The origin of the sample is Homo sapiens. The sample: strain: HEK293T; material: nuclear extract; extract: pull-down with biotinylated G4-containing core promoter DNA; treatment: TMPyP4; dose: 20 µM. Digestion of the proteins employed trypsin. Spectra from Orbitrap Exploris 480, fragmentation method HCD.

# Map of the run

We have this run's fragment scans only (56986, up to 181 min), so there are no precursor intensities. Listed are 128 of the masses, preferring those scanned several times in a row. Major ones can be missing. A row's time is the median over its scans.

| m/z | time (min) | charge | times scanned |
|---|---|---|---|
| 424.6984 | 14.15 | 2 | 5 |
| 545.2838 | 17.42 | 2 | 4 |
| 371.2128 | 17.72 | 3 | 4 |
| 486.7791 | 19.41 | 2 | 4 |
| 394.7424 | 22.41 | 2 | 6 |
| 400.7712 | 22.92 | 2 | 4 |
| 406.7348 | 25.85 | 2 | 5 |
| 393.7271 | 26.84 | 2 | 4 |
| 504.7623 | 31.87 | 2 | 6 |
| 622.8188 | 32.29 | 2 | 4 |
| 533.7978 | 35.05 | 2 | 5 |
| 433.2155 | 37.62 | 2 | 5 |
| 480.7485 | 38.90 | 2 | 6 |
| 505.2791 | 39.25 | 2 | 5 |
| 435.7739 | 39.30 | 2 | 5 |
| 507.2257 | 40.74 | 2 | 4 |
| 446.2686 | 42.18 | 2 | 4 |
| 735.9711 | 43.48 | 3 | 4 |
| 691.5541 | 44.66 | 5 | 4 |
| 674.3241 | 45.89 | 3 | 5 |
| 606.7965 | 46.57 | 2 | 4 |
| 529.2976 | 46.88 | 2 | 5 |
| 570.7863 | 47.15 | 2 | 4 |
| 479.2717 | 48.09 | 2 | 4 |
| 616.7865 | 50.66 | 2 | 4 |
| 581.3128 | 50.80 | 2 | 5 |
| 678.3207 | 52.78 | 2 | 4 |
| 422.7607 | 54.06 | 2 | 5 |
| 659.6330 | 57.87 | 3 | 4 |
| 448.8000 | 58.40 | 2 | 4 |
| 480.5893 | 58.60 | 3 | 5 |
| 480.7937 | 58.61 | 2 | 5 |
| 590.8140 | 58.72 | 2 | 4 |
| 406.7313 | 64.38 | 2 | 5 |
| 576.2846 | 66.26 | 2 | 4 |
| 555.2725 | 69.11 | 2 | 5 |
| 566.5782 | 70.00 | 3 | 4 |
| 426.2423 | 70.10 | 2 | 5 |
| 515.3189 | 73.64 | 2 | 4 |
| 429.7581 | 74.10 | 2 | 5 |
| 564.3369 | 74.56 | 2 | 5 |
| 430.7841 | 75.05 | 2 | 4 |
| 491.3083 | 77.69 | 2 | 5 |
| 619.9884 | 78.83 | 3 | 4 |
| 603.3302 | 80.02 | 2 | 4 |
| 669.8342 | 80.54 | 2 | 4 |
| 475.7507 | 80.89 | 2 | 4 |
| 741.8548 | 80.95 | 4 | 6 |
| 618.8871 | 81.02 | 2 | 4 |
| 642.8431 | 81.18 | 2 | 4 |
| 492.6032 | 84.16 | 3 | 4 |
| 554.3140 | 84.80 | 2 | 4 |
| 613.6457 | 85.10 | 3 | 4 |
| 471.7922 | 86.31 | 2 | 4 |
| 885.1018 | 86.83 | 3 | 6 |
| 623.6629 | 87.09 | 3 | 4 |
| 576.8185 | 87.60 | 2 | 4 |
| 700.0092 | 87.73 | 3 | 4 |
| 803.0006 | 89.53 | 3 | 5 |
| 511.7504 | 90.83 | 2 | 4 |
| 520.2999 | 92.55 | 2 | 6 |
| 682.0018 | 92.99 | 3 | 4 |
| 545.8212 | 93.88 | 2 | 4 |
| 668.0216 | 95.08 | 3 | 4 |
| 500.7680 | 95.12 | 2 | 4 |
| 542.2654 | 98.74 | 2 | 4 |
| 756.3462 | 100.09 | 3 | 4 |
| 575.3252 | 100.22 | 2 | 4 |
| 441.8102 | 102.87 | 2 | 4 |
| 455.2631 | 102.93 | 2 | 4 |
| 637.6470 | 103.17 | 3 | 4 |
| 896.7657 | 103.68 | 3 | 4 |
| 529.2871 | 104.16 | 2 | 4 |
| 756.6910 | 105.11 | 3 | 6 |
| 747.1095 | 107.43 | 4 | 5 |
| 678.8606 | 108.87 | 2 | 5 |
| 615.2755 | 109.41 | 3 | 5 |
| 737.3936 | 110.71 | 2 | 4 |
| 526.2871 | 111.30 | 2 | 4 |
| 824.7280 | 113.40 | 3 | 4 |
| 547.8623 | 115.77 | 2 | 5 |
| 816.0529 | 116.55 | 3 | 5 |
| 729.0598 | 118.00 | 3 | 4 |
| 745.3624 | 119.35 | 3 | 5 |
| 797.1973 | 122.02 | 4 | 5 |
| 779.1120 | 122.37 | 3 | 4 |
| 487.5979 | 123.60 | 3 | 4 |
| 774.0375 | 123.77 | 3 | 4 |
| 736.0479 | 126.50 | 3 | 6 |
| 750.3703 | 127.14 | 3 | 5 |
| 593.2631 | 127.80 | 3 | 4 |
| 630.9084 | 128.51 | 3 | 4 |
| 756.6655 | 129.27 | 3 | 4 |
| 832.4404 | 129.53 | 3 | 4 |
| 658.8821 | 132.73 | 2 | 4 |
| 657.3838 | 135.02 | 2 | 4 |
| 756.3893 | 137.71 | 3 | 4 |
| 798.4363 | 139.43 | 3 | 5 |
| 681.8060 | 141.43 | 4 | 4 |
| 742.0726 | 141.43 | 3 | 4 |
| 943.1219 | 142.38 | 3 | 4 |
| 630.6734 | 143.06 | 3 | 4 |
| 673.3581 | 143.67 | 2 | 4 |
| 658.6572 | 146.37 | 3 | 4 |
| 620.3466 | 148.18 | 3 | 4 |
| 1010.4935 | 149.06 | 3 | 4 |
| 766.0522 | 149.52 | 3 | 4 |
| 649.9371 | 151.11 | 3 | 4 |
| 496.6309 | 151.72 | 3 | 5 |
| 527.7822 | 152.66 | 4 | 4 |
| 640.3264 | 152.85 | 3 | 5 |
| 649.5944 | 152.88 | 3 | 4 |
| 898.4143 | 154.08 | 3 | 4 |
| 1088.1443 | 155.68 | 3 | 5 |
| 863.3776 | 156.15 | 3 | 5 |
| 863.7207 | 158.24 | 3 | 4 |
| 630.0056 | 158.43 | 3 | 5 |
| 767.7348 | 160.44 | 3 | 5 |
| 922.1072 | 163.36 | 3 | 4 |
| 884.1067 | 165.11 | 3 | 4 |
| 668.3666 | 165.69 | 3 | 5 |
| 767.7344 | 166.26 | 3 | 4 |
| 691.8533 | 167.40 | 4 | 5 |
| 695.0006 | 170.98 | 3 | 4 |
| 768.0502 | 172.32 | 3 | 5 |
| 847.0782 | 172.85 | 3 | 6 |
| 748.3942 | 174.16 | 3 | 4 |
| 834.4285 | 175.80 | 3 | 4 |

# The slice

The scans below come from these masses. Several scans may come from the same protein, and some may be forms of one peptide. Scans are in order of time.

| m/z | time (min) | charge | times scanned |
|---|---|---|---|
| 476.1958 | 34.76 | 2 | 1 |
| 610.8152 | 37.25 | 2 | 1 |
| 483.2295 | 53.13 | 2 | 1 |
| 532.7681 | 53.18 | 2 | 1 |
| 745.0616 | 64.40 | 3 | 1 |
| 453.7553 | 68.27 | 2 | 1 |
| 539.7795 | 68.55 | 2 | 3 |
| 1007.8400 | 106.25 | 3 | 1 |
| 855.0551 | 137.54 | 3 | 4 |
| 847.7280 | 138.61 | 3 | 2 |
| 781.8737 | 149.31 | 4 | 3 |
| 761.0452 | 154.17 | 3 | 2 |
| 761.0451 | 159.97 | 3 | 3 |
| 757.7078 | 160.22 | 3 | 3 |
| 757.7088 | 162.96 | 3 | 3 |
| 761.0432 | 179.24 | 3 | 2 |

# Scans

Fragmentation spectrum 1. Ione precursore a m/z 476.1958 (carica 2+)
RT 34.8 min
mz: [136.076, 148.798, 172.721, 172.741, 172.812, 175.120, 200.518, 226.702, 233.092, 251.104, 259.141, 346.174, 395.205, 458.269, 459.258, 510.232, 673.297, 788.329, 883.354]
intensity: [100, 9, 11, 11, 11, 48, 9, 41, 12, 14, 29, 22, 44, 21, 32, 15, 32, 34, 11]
Interpretation: YDYDGYR
Conf.: confident
Source protein: Serine/arginine-rich splicing factor 1 (SRSF1, Q07955)
Explained peaks: [(175.120, "y1 +R"), (395.205, "y3 +GY"), (510.232, "y4 +D"), (673.297, "y5 +Y"), (788.329, "y6 +D"), (251.104, "a2"), (136.076, "imm(Y)")]

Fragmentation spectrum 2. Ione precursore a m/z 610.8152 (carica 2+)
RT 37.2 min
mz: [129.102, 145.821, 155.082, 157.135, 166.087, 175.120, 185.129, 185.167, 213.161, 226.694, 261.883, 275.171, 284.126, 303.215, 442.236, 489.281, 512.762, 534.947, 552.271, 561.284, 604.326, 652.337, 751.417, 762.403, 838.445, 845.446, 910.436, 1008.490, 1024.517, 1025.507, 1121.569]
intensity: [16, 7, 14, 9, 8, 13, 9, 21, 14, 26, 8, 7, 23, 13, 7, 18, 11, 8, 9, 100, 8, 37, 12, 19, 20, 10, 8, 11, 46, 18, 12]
Interpretation: VPGESVYGEKR
Conf.: confident
Source protein: rRNA 2'-O-methyltransferase fibrillarin (FBL, P22087)
Explained peaks: [(175.120, "y1 +R"), (303.215, "y2 +K"), (489.281, "y4 +GE"), (652.337, "y5 +Y"), (751.417, "y6 +V"), (838.445, "y7 +S"), (1024.517, "y9 +GE"), (512.762, "y9++"), (1121.569, "y10 +P"), (561.284, "y10++"), (552.271, "y10-H2O++"), (155.082, "internal PG"), (284.126, "internal PGE")]

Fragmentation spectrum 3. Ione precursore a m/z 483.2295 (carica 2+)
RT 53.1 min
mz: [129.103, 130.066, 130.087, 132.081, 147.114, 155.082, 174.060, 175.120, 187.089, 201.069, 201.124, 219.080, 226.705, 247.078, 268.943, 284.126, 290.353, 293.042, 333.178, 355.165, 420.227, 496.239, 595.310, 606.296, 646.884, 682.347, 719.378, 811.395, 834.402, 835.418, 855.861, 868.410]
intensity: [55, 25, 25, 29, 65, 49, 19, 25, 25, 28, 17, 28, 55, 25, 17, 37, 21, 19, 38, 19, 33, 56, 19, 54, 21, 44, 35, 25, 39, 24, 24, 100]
Interpretation: PGESVYGEK
Conf.: fairly confident
Source protein: rRNA 2'-O-methyltransferase fibrillarin (FBL, P22087)
Explained peaks: [(147.114, "y1 +K"), (333.178, "y3 +GE"), (496.239, "y4 +Y"), (595.310, "y5 +V"), (682.347, "y6 +S"), (811.395, "y7 +E"), (868.410, "y8 +G"), (155.082, "b2 +PG"), (284.126, "b3 +E"), (129.103, "y1-H2O"), (130.087, "y1-NH3")]

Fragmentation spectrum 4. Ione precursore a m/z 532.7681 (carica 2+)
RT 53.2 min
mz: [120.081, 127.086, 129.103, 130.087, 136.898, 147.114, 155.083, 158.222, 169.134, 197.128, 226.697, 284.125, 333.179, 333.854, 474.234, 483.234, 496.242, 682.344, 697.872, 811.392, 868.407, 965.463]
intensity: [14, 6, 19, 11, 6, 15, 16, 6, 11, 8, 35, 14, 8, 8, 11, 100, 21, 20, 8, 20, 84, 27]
Against scan 3, this peptide measures about 99.08 Da heavier. Recurring here: scan 3's y1, y3, y4, y6, y7 and y8.
Interpretation: VPGESVYGEK
Conf.: confident
Source protein: rRNA 2'-O-methyltransferase fibrillarin (FBL, P22087)
Explained peaks: [(147.114, "y1 +K"), (333.179, "y3 +GE"), (496.242, "y4 +Y"), (682.344, "y6 +SV"), (811.392, "y7 +E"), (868.407, "y8 +G"), (965.463, "y9 +P"), (483.234, "y9++"), (197.128, "b2 +VP"), (129.103, "y1-H2O"), (130.087, "y1-NH3"), (474.234, "y9-H2O++"), (169.134, "a2"), (127.086, "internal PG-CO"), (155.083, "internal PG"), (284.125, "internal PGE")]

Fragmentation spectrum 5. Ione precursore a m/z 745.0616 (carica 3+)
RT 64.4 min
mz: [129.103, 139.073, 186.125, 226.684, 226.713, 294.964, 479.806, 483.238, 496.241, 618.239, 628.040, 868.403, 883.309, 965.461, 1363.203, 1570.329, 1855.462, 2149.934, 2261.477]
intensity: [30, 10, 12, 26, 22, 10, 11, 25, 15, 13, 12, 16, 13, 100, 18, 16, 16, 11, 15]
Against scan 4, this peptide measures about 1168.64 Da heavier. Shared peaks include that scan's y4, y8, y9 and y9++.
Interpretation: GKEDALVTKNLVPGESVYGEK
Conf.: tentative
Source protein: rRNA 2'-O-methyltransferase fibrillarin (FBL, P22087), if the peptide is right
Explained peaks: [(496.241, "y4"), (868.403, "y8"), (965.461, "y9 +P"), (483.238, "y9++"), (186.125, "b2 +GK"), (129.103, "y1-H2O")]

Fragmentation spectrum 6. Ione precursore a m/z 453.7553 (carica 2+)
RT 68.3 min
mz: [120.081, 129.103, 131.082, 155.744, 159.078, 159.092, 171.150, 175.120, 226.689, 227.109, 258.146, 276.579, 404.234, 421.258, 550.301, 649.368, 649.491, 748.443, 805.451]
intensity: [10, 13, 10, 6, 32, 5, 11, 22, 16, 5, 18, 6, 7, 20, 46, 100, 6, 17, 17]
Interpretation: TGVVEFVR
Conf.: confident
Source protein: Serine/arginine-rich splicing factor 1 (SRSF1, Q07955)
Explained peaks: [(175.120, "y1 +R"), (421.258, "y3 +FV"), (550.301, "y4 +E"), (649.368, "y5 +V"), (748.443, "y6 +V"), (805.451, "y7 +G"), (159.078, "b2 +TG"), (258.146, "b3 +V"), (404.234, "y3-NH3"), (131.082, "a2"), (120.081, "imm(F)")]

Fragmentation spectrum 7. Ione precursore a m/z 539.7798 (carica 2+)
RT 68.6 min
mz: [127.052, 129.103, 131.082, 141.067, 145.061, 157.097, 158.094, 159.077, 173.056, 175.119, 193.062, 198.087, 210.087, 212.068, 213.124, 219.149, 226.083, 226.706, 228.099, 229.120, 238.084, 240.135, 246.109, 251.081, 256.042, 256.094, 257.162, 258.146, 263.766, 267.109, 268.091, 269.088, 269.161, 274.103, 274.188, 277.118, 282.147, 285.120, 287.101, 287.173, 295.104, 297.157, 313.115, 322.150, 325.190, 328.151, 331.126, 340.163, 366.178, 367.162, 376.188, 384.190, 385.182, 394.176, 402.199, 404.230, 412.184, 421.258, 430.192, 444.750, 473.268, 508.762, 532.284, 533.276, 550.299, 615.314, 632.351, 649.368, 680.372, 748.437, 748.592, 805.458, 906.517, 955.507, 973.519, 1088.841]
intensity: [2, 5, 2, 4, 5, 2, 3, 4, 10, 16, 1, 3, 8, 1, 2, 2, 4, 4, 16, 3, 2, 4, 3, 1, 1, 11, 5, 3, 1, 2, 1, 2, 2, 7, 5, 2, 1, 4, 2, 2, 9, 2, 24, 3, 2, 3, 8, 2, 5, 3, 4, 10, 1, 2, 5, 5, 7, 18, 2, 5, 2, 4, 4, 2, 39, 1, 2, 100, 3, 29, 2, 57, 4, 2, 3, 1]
Against scan 6, the neutral mass is about 172.05 Da heavier. Shared peaks include scan 6's y1, y3, y4, y5, y6 and y7. Moved by the same mass: that scan's b2 to 331.126 (b4 here), b3 to 430.192 (b5 here).
Interpretation: DGTGVVEFVR
Conf.: confident
Source protein: Serine/arginine-rich splicing factor 1 (SRSF1, Q07955)
Explained peaks: [(175.119, "y1 +R"), (274.188, "y2 +V"), (421.258, "y3 +F"), (550.299, "y4 +E"), (649.368, "y5 +V"), (325.190, "y5++"), (748.437, "y6 +V"), (805.458, "y7 +G"), (173.056, "b2 +DG"), (274.103, "b3 +T"), (331.126, "b4 +G"), (430.192, "b5 +V"), (158.094, "y1-NH3"), (257.162, "y2-NH3"), (404.230, "y3-NH3"), (532.284, "y4-H2O"), (533.276, "y4-NH3"), (444.750, "y8-H2O++"), (256.094, "b3-H2O"), (313.115, "b4-H2O"), (412.184, "b5-H2O"), (145.061, "a2"), (246.109, "a3"), (402.199, "a5"), (129.103, "internal GV-CO"), (131.082, "internal GT-CO"), (141.067, "internal GT-H2O"), (157.097, "internal GV"), (159.077, "internal GT"), (229.120, "internal VE"), (240.135, "internal TGV-H2O"), (258.146, "internal TGV"), (277.118, "internal EF"), (376.188, "internal VEF")]

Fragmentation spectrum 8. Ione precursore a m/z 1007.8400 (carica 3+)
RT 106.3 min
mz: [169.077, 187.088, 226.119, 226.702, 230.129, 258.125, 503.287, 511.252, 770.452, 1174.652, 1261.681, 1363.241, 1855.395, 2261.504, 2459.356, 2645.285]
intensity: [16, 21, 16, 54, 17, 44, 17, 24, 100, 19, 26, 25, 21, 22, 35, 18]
Interpretation: no reliable match

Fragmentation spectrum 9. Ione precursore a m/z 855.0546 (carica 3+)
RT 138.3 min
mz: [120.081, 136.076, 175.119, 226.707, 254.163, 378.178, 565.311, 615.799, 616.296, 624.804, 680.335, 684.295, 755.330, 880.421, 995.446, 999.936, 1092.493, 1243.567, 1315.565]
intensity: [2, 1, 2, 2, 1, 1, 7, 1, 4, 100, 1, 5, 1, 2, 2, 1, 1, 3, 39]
Interpretation: GGPPFAFVEFEDPRDAEDAVYGR with a sodium ion in place of a proton (+21.982 Da) (unlocalised)
Conf.: tentative
Source protein: Serine/arginine-rich splicing factor 1 (SRSF1, Q07955), if the peptide is right
Explained peaks: [(175.119, "y1 +R"), (565.311, "y5"), (680.335, "y6 +D"), (880.421, "y8 +AE"), (995.446, "y9 +D"), (624.804, "y11++ +PR"), (1315.565, "b12"), (999.936, "b18++"), (378.178, "y3-NH3"), (615.799, "y11-H2O++"), (616.296, "y11-NH3++"), (254.163, "internal PR"), (684.295, "internal PRDAED"), (120.081, "imm(F)"), (136.076, "imm(Y)")]

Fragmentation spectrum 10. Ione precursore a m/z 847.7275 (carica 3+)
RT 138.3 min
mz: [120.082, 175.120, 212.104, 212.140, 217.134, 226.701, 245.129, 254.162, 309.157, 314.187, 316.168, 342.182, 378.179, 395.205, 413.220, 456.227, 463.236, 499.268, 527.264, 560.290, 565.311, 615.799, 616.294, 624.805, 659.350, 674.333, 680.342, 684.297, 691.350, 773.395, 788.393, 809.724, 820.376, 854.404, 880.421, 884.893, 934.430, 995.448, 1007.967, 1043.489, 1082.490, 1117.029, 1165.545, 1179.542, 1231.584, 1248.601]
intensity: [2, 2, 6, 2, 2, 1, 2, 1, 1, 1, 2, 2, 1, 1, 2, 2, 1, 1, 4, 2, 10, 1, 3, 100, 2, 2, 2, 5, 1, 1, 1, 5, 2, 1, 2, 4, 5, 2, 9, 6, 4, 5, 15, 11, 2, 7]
Interpretation: GGPPFAFVEFEDPRDAEDAVYGR
Conf.: confident
Source protein: Serine/arginine-rich splicing factor 1 (SRSF1, Q07955)
Explained peaks: [(175.120, "y1 +R"), (395.205, "y3 +YG"), (565.311, "y5 +AV"), (680.342, "y6 +D"), (880.421, "y8 +AE"), (995.448, "y9 +D"), (1248.601, "y11 +PR"), (624.805, "y11++"), (820.376, "y14++ +FED"), (884.893, "y15++ +E"), (934.430, "y16++ +V"), (1007.967, "y17++ +F"), (1043.489, "y18++ +A"), (1117.029, "y19++ +F"), (1165.545, "y20++ +P"), (212.104, "b3 +GGP"), (309.157, "b4 +P"), (456.227, "b5 +F"), (527.264, "b6 +A"), (674.333, "b7 +F"), (773.395, "b8 +V"), (378.179, "y3-NH3"), (1231.584, "y11-NH3"), (615.799, "y11-H2O++"), (616.294, "y11-NH3++"), (499.268, "a6"), (217.134, "internal PF-CO"), (245.129, "internal PF"), (254.162, "internal PR"), (316.168, "internal PFA"), (342.182, "internal PPF"), (413.220, "internal PPFA"), (463.236, "internal PFAF"), (560.290, "internal PPFAF"), (684.297, "internal PRDAED"), (691.350, "internal PFAFVE"), (120.082, "imm(F)")]

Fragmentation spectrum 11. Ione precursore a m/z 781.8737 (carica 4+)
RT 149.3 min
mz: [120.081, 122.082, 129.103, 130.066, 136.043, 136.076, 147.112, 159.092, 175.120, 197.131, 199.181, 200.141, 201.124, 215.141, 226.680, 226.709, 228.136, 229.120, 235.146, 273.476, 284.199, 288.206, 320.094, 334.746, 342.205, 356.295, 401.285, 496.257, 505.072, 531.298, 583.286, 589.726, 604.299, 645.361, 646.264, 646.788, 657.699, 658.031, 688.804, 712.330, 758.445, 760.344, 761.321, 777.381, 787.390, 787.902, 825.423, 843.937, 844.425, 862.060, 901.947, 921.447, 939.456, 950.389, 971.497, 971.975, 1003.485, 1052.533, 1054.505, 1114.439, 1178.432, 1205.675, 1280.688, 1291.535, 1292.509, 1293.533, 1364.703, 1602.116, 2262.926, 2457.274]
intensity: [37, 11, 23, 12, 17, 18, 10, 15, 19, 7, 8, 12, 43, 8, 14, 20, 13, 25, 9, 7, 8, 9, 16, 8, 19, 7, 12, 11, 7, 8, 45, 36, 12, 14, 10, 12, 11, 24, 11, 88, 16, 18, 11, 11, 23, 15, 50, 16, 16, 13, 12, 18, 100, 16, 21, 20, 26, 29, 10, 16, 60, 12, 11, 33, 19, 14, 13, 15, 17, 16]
Interpretation: none found

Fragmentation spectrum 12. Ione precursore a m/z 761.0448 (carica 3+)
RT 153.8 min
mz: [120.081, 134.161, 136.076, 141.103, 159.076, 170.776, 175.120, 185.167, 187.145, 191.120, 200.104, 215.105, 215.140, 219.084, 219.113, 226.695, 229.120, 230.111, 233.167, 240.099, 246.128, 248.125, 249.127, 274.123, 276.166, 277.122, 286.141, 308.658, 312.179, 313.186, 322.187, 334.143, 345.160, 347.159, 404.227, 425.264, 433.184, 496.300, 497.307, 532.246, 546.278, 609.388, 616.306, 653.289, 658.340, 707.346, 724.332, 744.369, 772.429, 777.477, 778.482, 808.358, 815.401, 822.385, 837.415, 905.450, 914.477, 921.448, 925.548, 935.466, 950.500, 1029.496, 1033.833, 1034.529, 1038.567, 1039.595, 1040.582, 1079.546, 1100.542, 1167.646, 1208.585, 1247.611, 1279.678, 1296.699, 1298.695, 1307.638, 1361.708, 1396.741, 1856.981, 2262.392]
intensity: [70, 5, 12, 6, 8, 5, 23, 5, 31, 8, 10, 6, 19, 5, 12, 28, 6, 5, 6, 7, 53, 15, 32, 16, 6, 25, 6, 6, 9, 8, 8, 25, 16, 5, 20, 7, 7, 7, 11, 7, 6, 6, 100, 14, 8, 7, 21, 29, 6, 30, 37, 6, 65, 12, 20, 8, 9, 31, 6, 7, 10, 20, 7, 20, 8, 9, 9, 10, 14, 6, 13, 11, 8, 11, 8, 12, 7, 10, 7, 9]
Interpretation: M[Dioxidation]LIAM[Oxidation]VDVIFADVAQPDQTR
Conf.: fairly confident
Source protein: rRNA 2'-O-methyltransferase fibrillarin (FBL, P22087)
Explained peaks: [(175.120, "y1 +R"), (276.166, "y2 +T"), (404.227, "y3 +Q"), (616.306, "y5 +PD"), (308.658, "y5++"), (744.369, "y6 +Q"), (815.401, "y7 +A"), (914.477, "y8 +V"), (1029.496, "y9 +D"), (1100.542, "y10 +A"), (1247.611, "y11 +F"), (837.415, "y15++"), (277.122, "b2 +M[Dioxidation]L"), (707.346, "b6"), (822.385, "b7 +D"), (921.448, "b8 +V"), (1034.529, "b9 +I"), (249.127, "a2"), (191.120, "internal FA-CO"), (200.104, "internal AQ"), (215.105, "internal VD"), (219.113, "internal FA"), (286.141, "internal ADV"), (334.143, "internal FAD"), (120.081, "imm(F)")]

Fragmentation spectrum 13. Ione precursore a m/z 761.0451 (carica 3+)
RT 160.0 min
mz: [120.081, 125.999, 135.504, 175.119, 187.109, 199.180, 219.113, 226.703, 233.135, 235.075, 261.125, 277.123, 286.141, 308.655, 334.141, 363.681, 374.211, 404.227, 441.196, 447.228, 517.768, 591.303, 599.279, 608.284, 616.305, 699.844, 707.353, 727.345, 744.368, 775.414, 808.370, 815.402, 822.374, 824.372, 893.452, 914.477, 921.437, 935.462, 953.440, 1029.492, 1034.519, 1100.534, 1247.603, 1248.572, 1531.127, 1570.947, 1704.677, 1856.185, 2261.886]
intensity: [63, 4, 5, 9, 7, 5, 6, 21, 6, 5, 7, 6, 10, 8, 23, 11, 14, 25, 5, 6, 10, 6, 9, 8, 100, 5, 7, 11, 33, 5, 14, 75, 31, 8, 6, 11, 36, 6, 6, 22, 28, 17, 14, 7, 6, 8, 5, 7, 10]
Same precursor as scan 12, but 6 min later. A modification may sit on another residue here, which would move the fragments between the two sites. The peaks in common include that scan's y5, y5++, y6, y7, y8, y9, y10 and y11.
Interpretation: M[Oxidation]LIAM[Dioxidation]VDVIFADVAQPDQTR
Conf.: fairly confident
Source protein: rRNA 2'-O-methyltransferase fibrillarin (FBL, P22087)
Explained peaks: [(175.119, "y1 +R"), (404.227, "y3 +QT"), (616.305, "y5 +PD"), (308.655, "y5++"), (744.368, "y6 +Q"), (815.402, "y7 +A"), (914.477, "y8 +V"), (1029.492, "y9 +D"), (1100.534, "y10 +A"), (1247.603, "y11 +F"), (261.125, "b2 +M[Oxidation]L"), (374.211, "b3 +I"), (608.284, "b5 +AM[Dioxidation]"), (707.353, "b6 +V"), (822.374, "b7 +D"), (921.437, "b8 +V"), (1034.519, "b9 +I"), (599.279, "y5-NH3"), (727.345, "y6-NH3"), (363.681, "y6-H2O++"), (233.135, "a2"), (893.452, "a8"), (219.113, "internal FA"), (235.075, "internal AM[Dioxidation]"), (286.141, "internal ADV"), (334.141, "internal AM[Dioxidation]V"), (447.228, "internal IAM[Dioxidation]V"), (120.081, "imm(F)")]

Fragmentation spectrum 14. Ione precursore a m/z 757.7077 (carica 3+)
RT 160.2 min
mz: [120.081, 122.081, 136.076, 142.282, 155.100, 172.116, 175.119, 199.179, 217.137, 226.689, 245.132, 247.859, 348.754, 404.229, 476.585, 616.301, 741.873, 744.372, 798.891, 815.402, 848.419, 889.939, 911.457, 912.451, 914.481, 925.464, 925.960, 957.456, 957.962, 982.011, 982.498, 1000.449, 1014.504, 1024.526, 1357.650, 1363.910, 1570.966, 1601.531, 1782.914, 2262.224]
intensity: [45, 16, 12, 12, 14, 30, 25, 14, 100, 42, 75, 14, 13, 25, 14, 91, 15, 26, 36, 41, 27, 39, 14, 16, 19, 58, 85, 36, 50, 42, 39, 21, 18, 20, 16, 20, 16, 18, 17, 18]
Relative to scan 12, this peptide measures about 10.01 Da lighter. Shared peaks include that scan's y1, y3, y5, y6, y7 and y8. Moved by the same mass: scan 12's b9 to 1024.526.
Interpretation: MLIAM[Oxidation]VDVIFADVAQPDQTR plus a sodium ion in place of a proton (+21.982 Da), site not determined
Conf.: fairly confident
Source protein: rRNA 2'-O-methyltransferase fibrillarin (FBL, P22087)
Explained peaks: [(175.119, "y1 +R"), (404.229, "y3 +QT"), (616.301, "y5 +PD"), (744.372, "y6 +Q"), (815.402, "y7 +A"), (914.481, "y8 +V"), (798.891, "y14++"), (848.419, "y15++ +V"), (957.456, "y17++ +AM[Oxidation]"), (245.132, "b2 +ML"), (1024.526, "b9"), (1357.650, "b12 +FAD"), (925.464, "y17-CH4SO++"), (217.137, "a2"), (120.081, "imm(F)"), (925.960, "y17-CH4SO++ isotope"), (957.962, "y17++ isotope")]

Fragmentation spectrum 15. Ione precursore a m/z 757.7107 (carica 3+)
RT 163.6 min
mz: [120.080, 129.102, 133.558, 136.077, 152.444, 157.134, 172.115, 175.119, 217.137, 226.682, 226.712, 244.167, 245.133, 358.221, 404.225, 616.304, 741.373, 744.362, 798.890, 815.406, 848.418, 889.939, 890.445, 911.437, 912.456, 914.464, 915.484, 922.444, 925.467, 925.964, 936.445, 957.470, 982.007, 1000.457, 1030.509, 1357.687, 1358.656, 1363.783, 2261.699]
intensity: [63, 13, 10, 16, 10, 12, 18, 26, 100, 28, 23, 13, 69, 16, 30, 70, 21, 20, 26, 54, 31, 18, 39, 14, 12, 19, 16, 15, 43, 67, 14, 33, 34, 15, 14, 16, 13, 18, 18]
Same precursor as scan 14, but 3 min later. A modification may sit on another residue here, which would move the fragments between the two sites. Shared peaks include scan 14's y3, y5, y6, y7, y8, y14++, y15++ and y17++.
Interpretation: MLIAM[Oxidation]VDVIFADVAQPDQTR, carrying a sodium ion in place of a proton (+21.982 Da) at an undetermined site
Conf.: fairly confident
Source protein: rRNA 2'-O-methyltransferase fibrillarin (FBL, P22087)
Explained peaks: [(175.119, "y1 +R"), (404.225, "y3 +QT"), (616.304, "y5 +PD"), (744.362, "y6 +Q"), (815.406, "y7 +A"), (914.464, "y8 +V"), (741.373, "y13++"), (798.890, "y14++ +D"), (848.418, "y15++ +V"), (957.470, "y17++ +AM[Oxidation]"), (245.133, "b2 +ML"), (358.221, "b3 +I"), (217.137, "a2"), (120.080, "imm(F)")]

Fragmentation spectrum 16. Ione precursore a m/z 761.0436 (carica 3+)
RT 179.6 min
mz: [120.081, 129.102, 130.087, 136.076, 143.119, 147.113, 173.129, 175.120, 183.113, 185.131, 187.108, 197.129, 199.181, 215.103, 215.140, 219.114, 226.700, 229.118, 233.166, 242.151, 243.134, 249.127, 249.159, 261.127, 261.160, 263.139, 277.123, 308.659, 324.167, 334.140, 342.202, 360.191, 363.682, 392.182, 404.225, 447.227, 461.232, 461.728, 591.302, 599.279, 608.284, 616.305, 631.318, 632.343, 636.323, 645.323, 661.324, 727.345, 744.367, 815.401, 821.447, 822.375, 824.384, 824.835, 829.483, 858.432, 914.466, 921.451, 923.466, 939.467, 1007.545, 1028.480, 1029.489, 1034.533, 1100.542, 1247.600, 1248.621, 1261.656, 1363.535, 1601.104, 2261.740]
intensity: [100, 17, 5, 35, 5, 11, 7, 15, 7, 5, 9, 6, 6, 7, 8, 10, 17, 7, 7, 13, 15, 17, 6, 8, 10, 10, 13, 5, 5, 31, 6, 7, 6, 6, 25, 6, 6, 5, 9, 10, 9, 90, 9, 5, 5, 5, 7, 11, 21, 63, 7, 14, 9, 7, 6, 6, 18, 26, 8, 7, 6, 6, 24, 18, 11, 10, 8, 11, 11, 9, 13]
The same precursor as scan 12, but 26 min later. The peaks in common include scan 12's y5, y5++, y6, y7, y8, y9, y10 and y11.
Interpretation: M[Dioxidation]LIAM[Oxidation]VDVIFADVAQPDQTR
Conf.: fairly confident
Source protein: rRNA 2'-O-methyltransferase fibrillarin (FBL, P22087)
Explained peaks: [(175.120, "y1 +R"), (404.225, "y3 +QT"), (616.305, "y5 +PD"), (308.659, "y5++"), (744.367, "y6 +Q"), (815.401, "y7 +A"), (914.466, "y8 +V"), (1029.489, "y9 +D"), (1100.542, "y10 +A"), (1247.600, "y11 +F"), (631.318, "y17+++"), (277.123, "b2 +M[Dioxidation]L"), (608.284, "b5 +IAM[Oxidation]"), (822.375, "b7 +VD"), (921.451, "b8 +V"), (1034.533, "b9 +I"), (599.279, "y5-NH3"), (727.345, "y6-NH3"), (363.682, "y6-H2O++"), (249.127, "a2"), (185.131, "internal IA"), (187.108, "internal VD-CO"), (215.103, "internal VD"), (219.114, "internal FA"), (233.166, "internal IF-CO"), (261.160, "internal IF"), (334.140, "internal FAD"), (447.227, "internal IFAD"), (120.081, "imm(F)")]

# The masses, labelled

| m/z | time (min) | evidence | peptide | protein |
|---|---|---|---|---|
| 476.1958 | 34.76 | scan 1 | YDYDGYR | SRSF1 |
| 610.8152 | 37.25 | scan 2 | VPGESVYGEKR | FBL |
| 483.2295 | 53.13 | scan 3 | PGESVYGEK | FBL |
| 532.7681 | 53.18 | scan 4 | VPGESVYGEK | FBL |
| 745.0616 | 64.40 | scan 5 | GKEDALVTKNLVPGESVYGEK (uncertain) | FBL, if the peptide is right |
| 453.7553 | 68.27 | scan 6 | TGVVEFVR | SRSF1 |
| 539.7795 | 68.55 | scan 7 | DGTGVVEFVR | SRSF1 |
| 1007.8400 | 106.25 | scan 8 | unknown | - |
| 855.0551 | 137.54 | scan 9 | GGPPFAFVEFEDPRDAEDAVYGR and a sodium ion in place of a proton (+21.982 Da), position not fixed by the fragments (only a guess) | SRSF1, if the peptide is right |
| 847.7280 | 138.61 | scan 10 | GGPPFAFVEFEDPRDAEDAVYGR | SRSF1 |
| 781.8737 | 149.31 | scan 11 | unknown | - |
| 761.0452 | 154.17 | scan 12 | M[Dioxidation]LIAM[Oxidation]VDVIFADVAQPDQTR | FBL |
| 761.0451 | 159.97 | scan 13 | M[Oxidation]LIAM[Dioxidation]VDVIFADVAQPDQTR | FBL |
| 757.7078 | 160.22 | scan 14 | MLIAM[Oxidation]VDVIFADVAQPDQTR and a sodium ion in place of a proton (+21.982 Da), position not fixed by the fragments | FBL |
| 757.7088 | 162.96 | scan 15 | MLIAM[Oxidation]VDVIFADVAQPDQTR plus a sodium ion in place of a proton (+21.982 Da), site not determined | FBL |
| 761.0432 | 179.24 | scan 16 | M[Dioxidation]LIAM[Oxidation]VDVIFADVAQPDQTR | FBL |

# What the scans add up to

- Scans 1, 6, 7 and 10: 4 peptides of Serine/arginine-rich splicing factor 1 (SRSF1, Q07955). These scans cover residues 52-74, 77-83 and 155-164 of its 248 residues. Scan 9 may belong here too.
- Scans 2, 3, 4, 12, 13, 14, 15 and 16: 4 peptides of rRNA 2'-O-methyltransferase fibrillarin (FBL, P22087). These scans cover residues 112-122 and 225-244 of its 321 residues. Scan 5 may belong here too.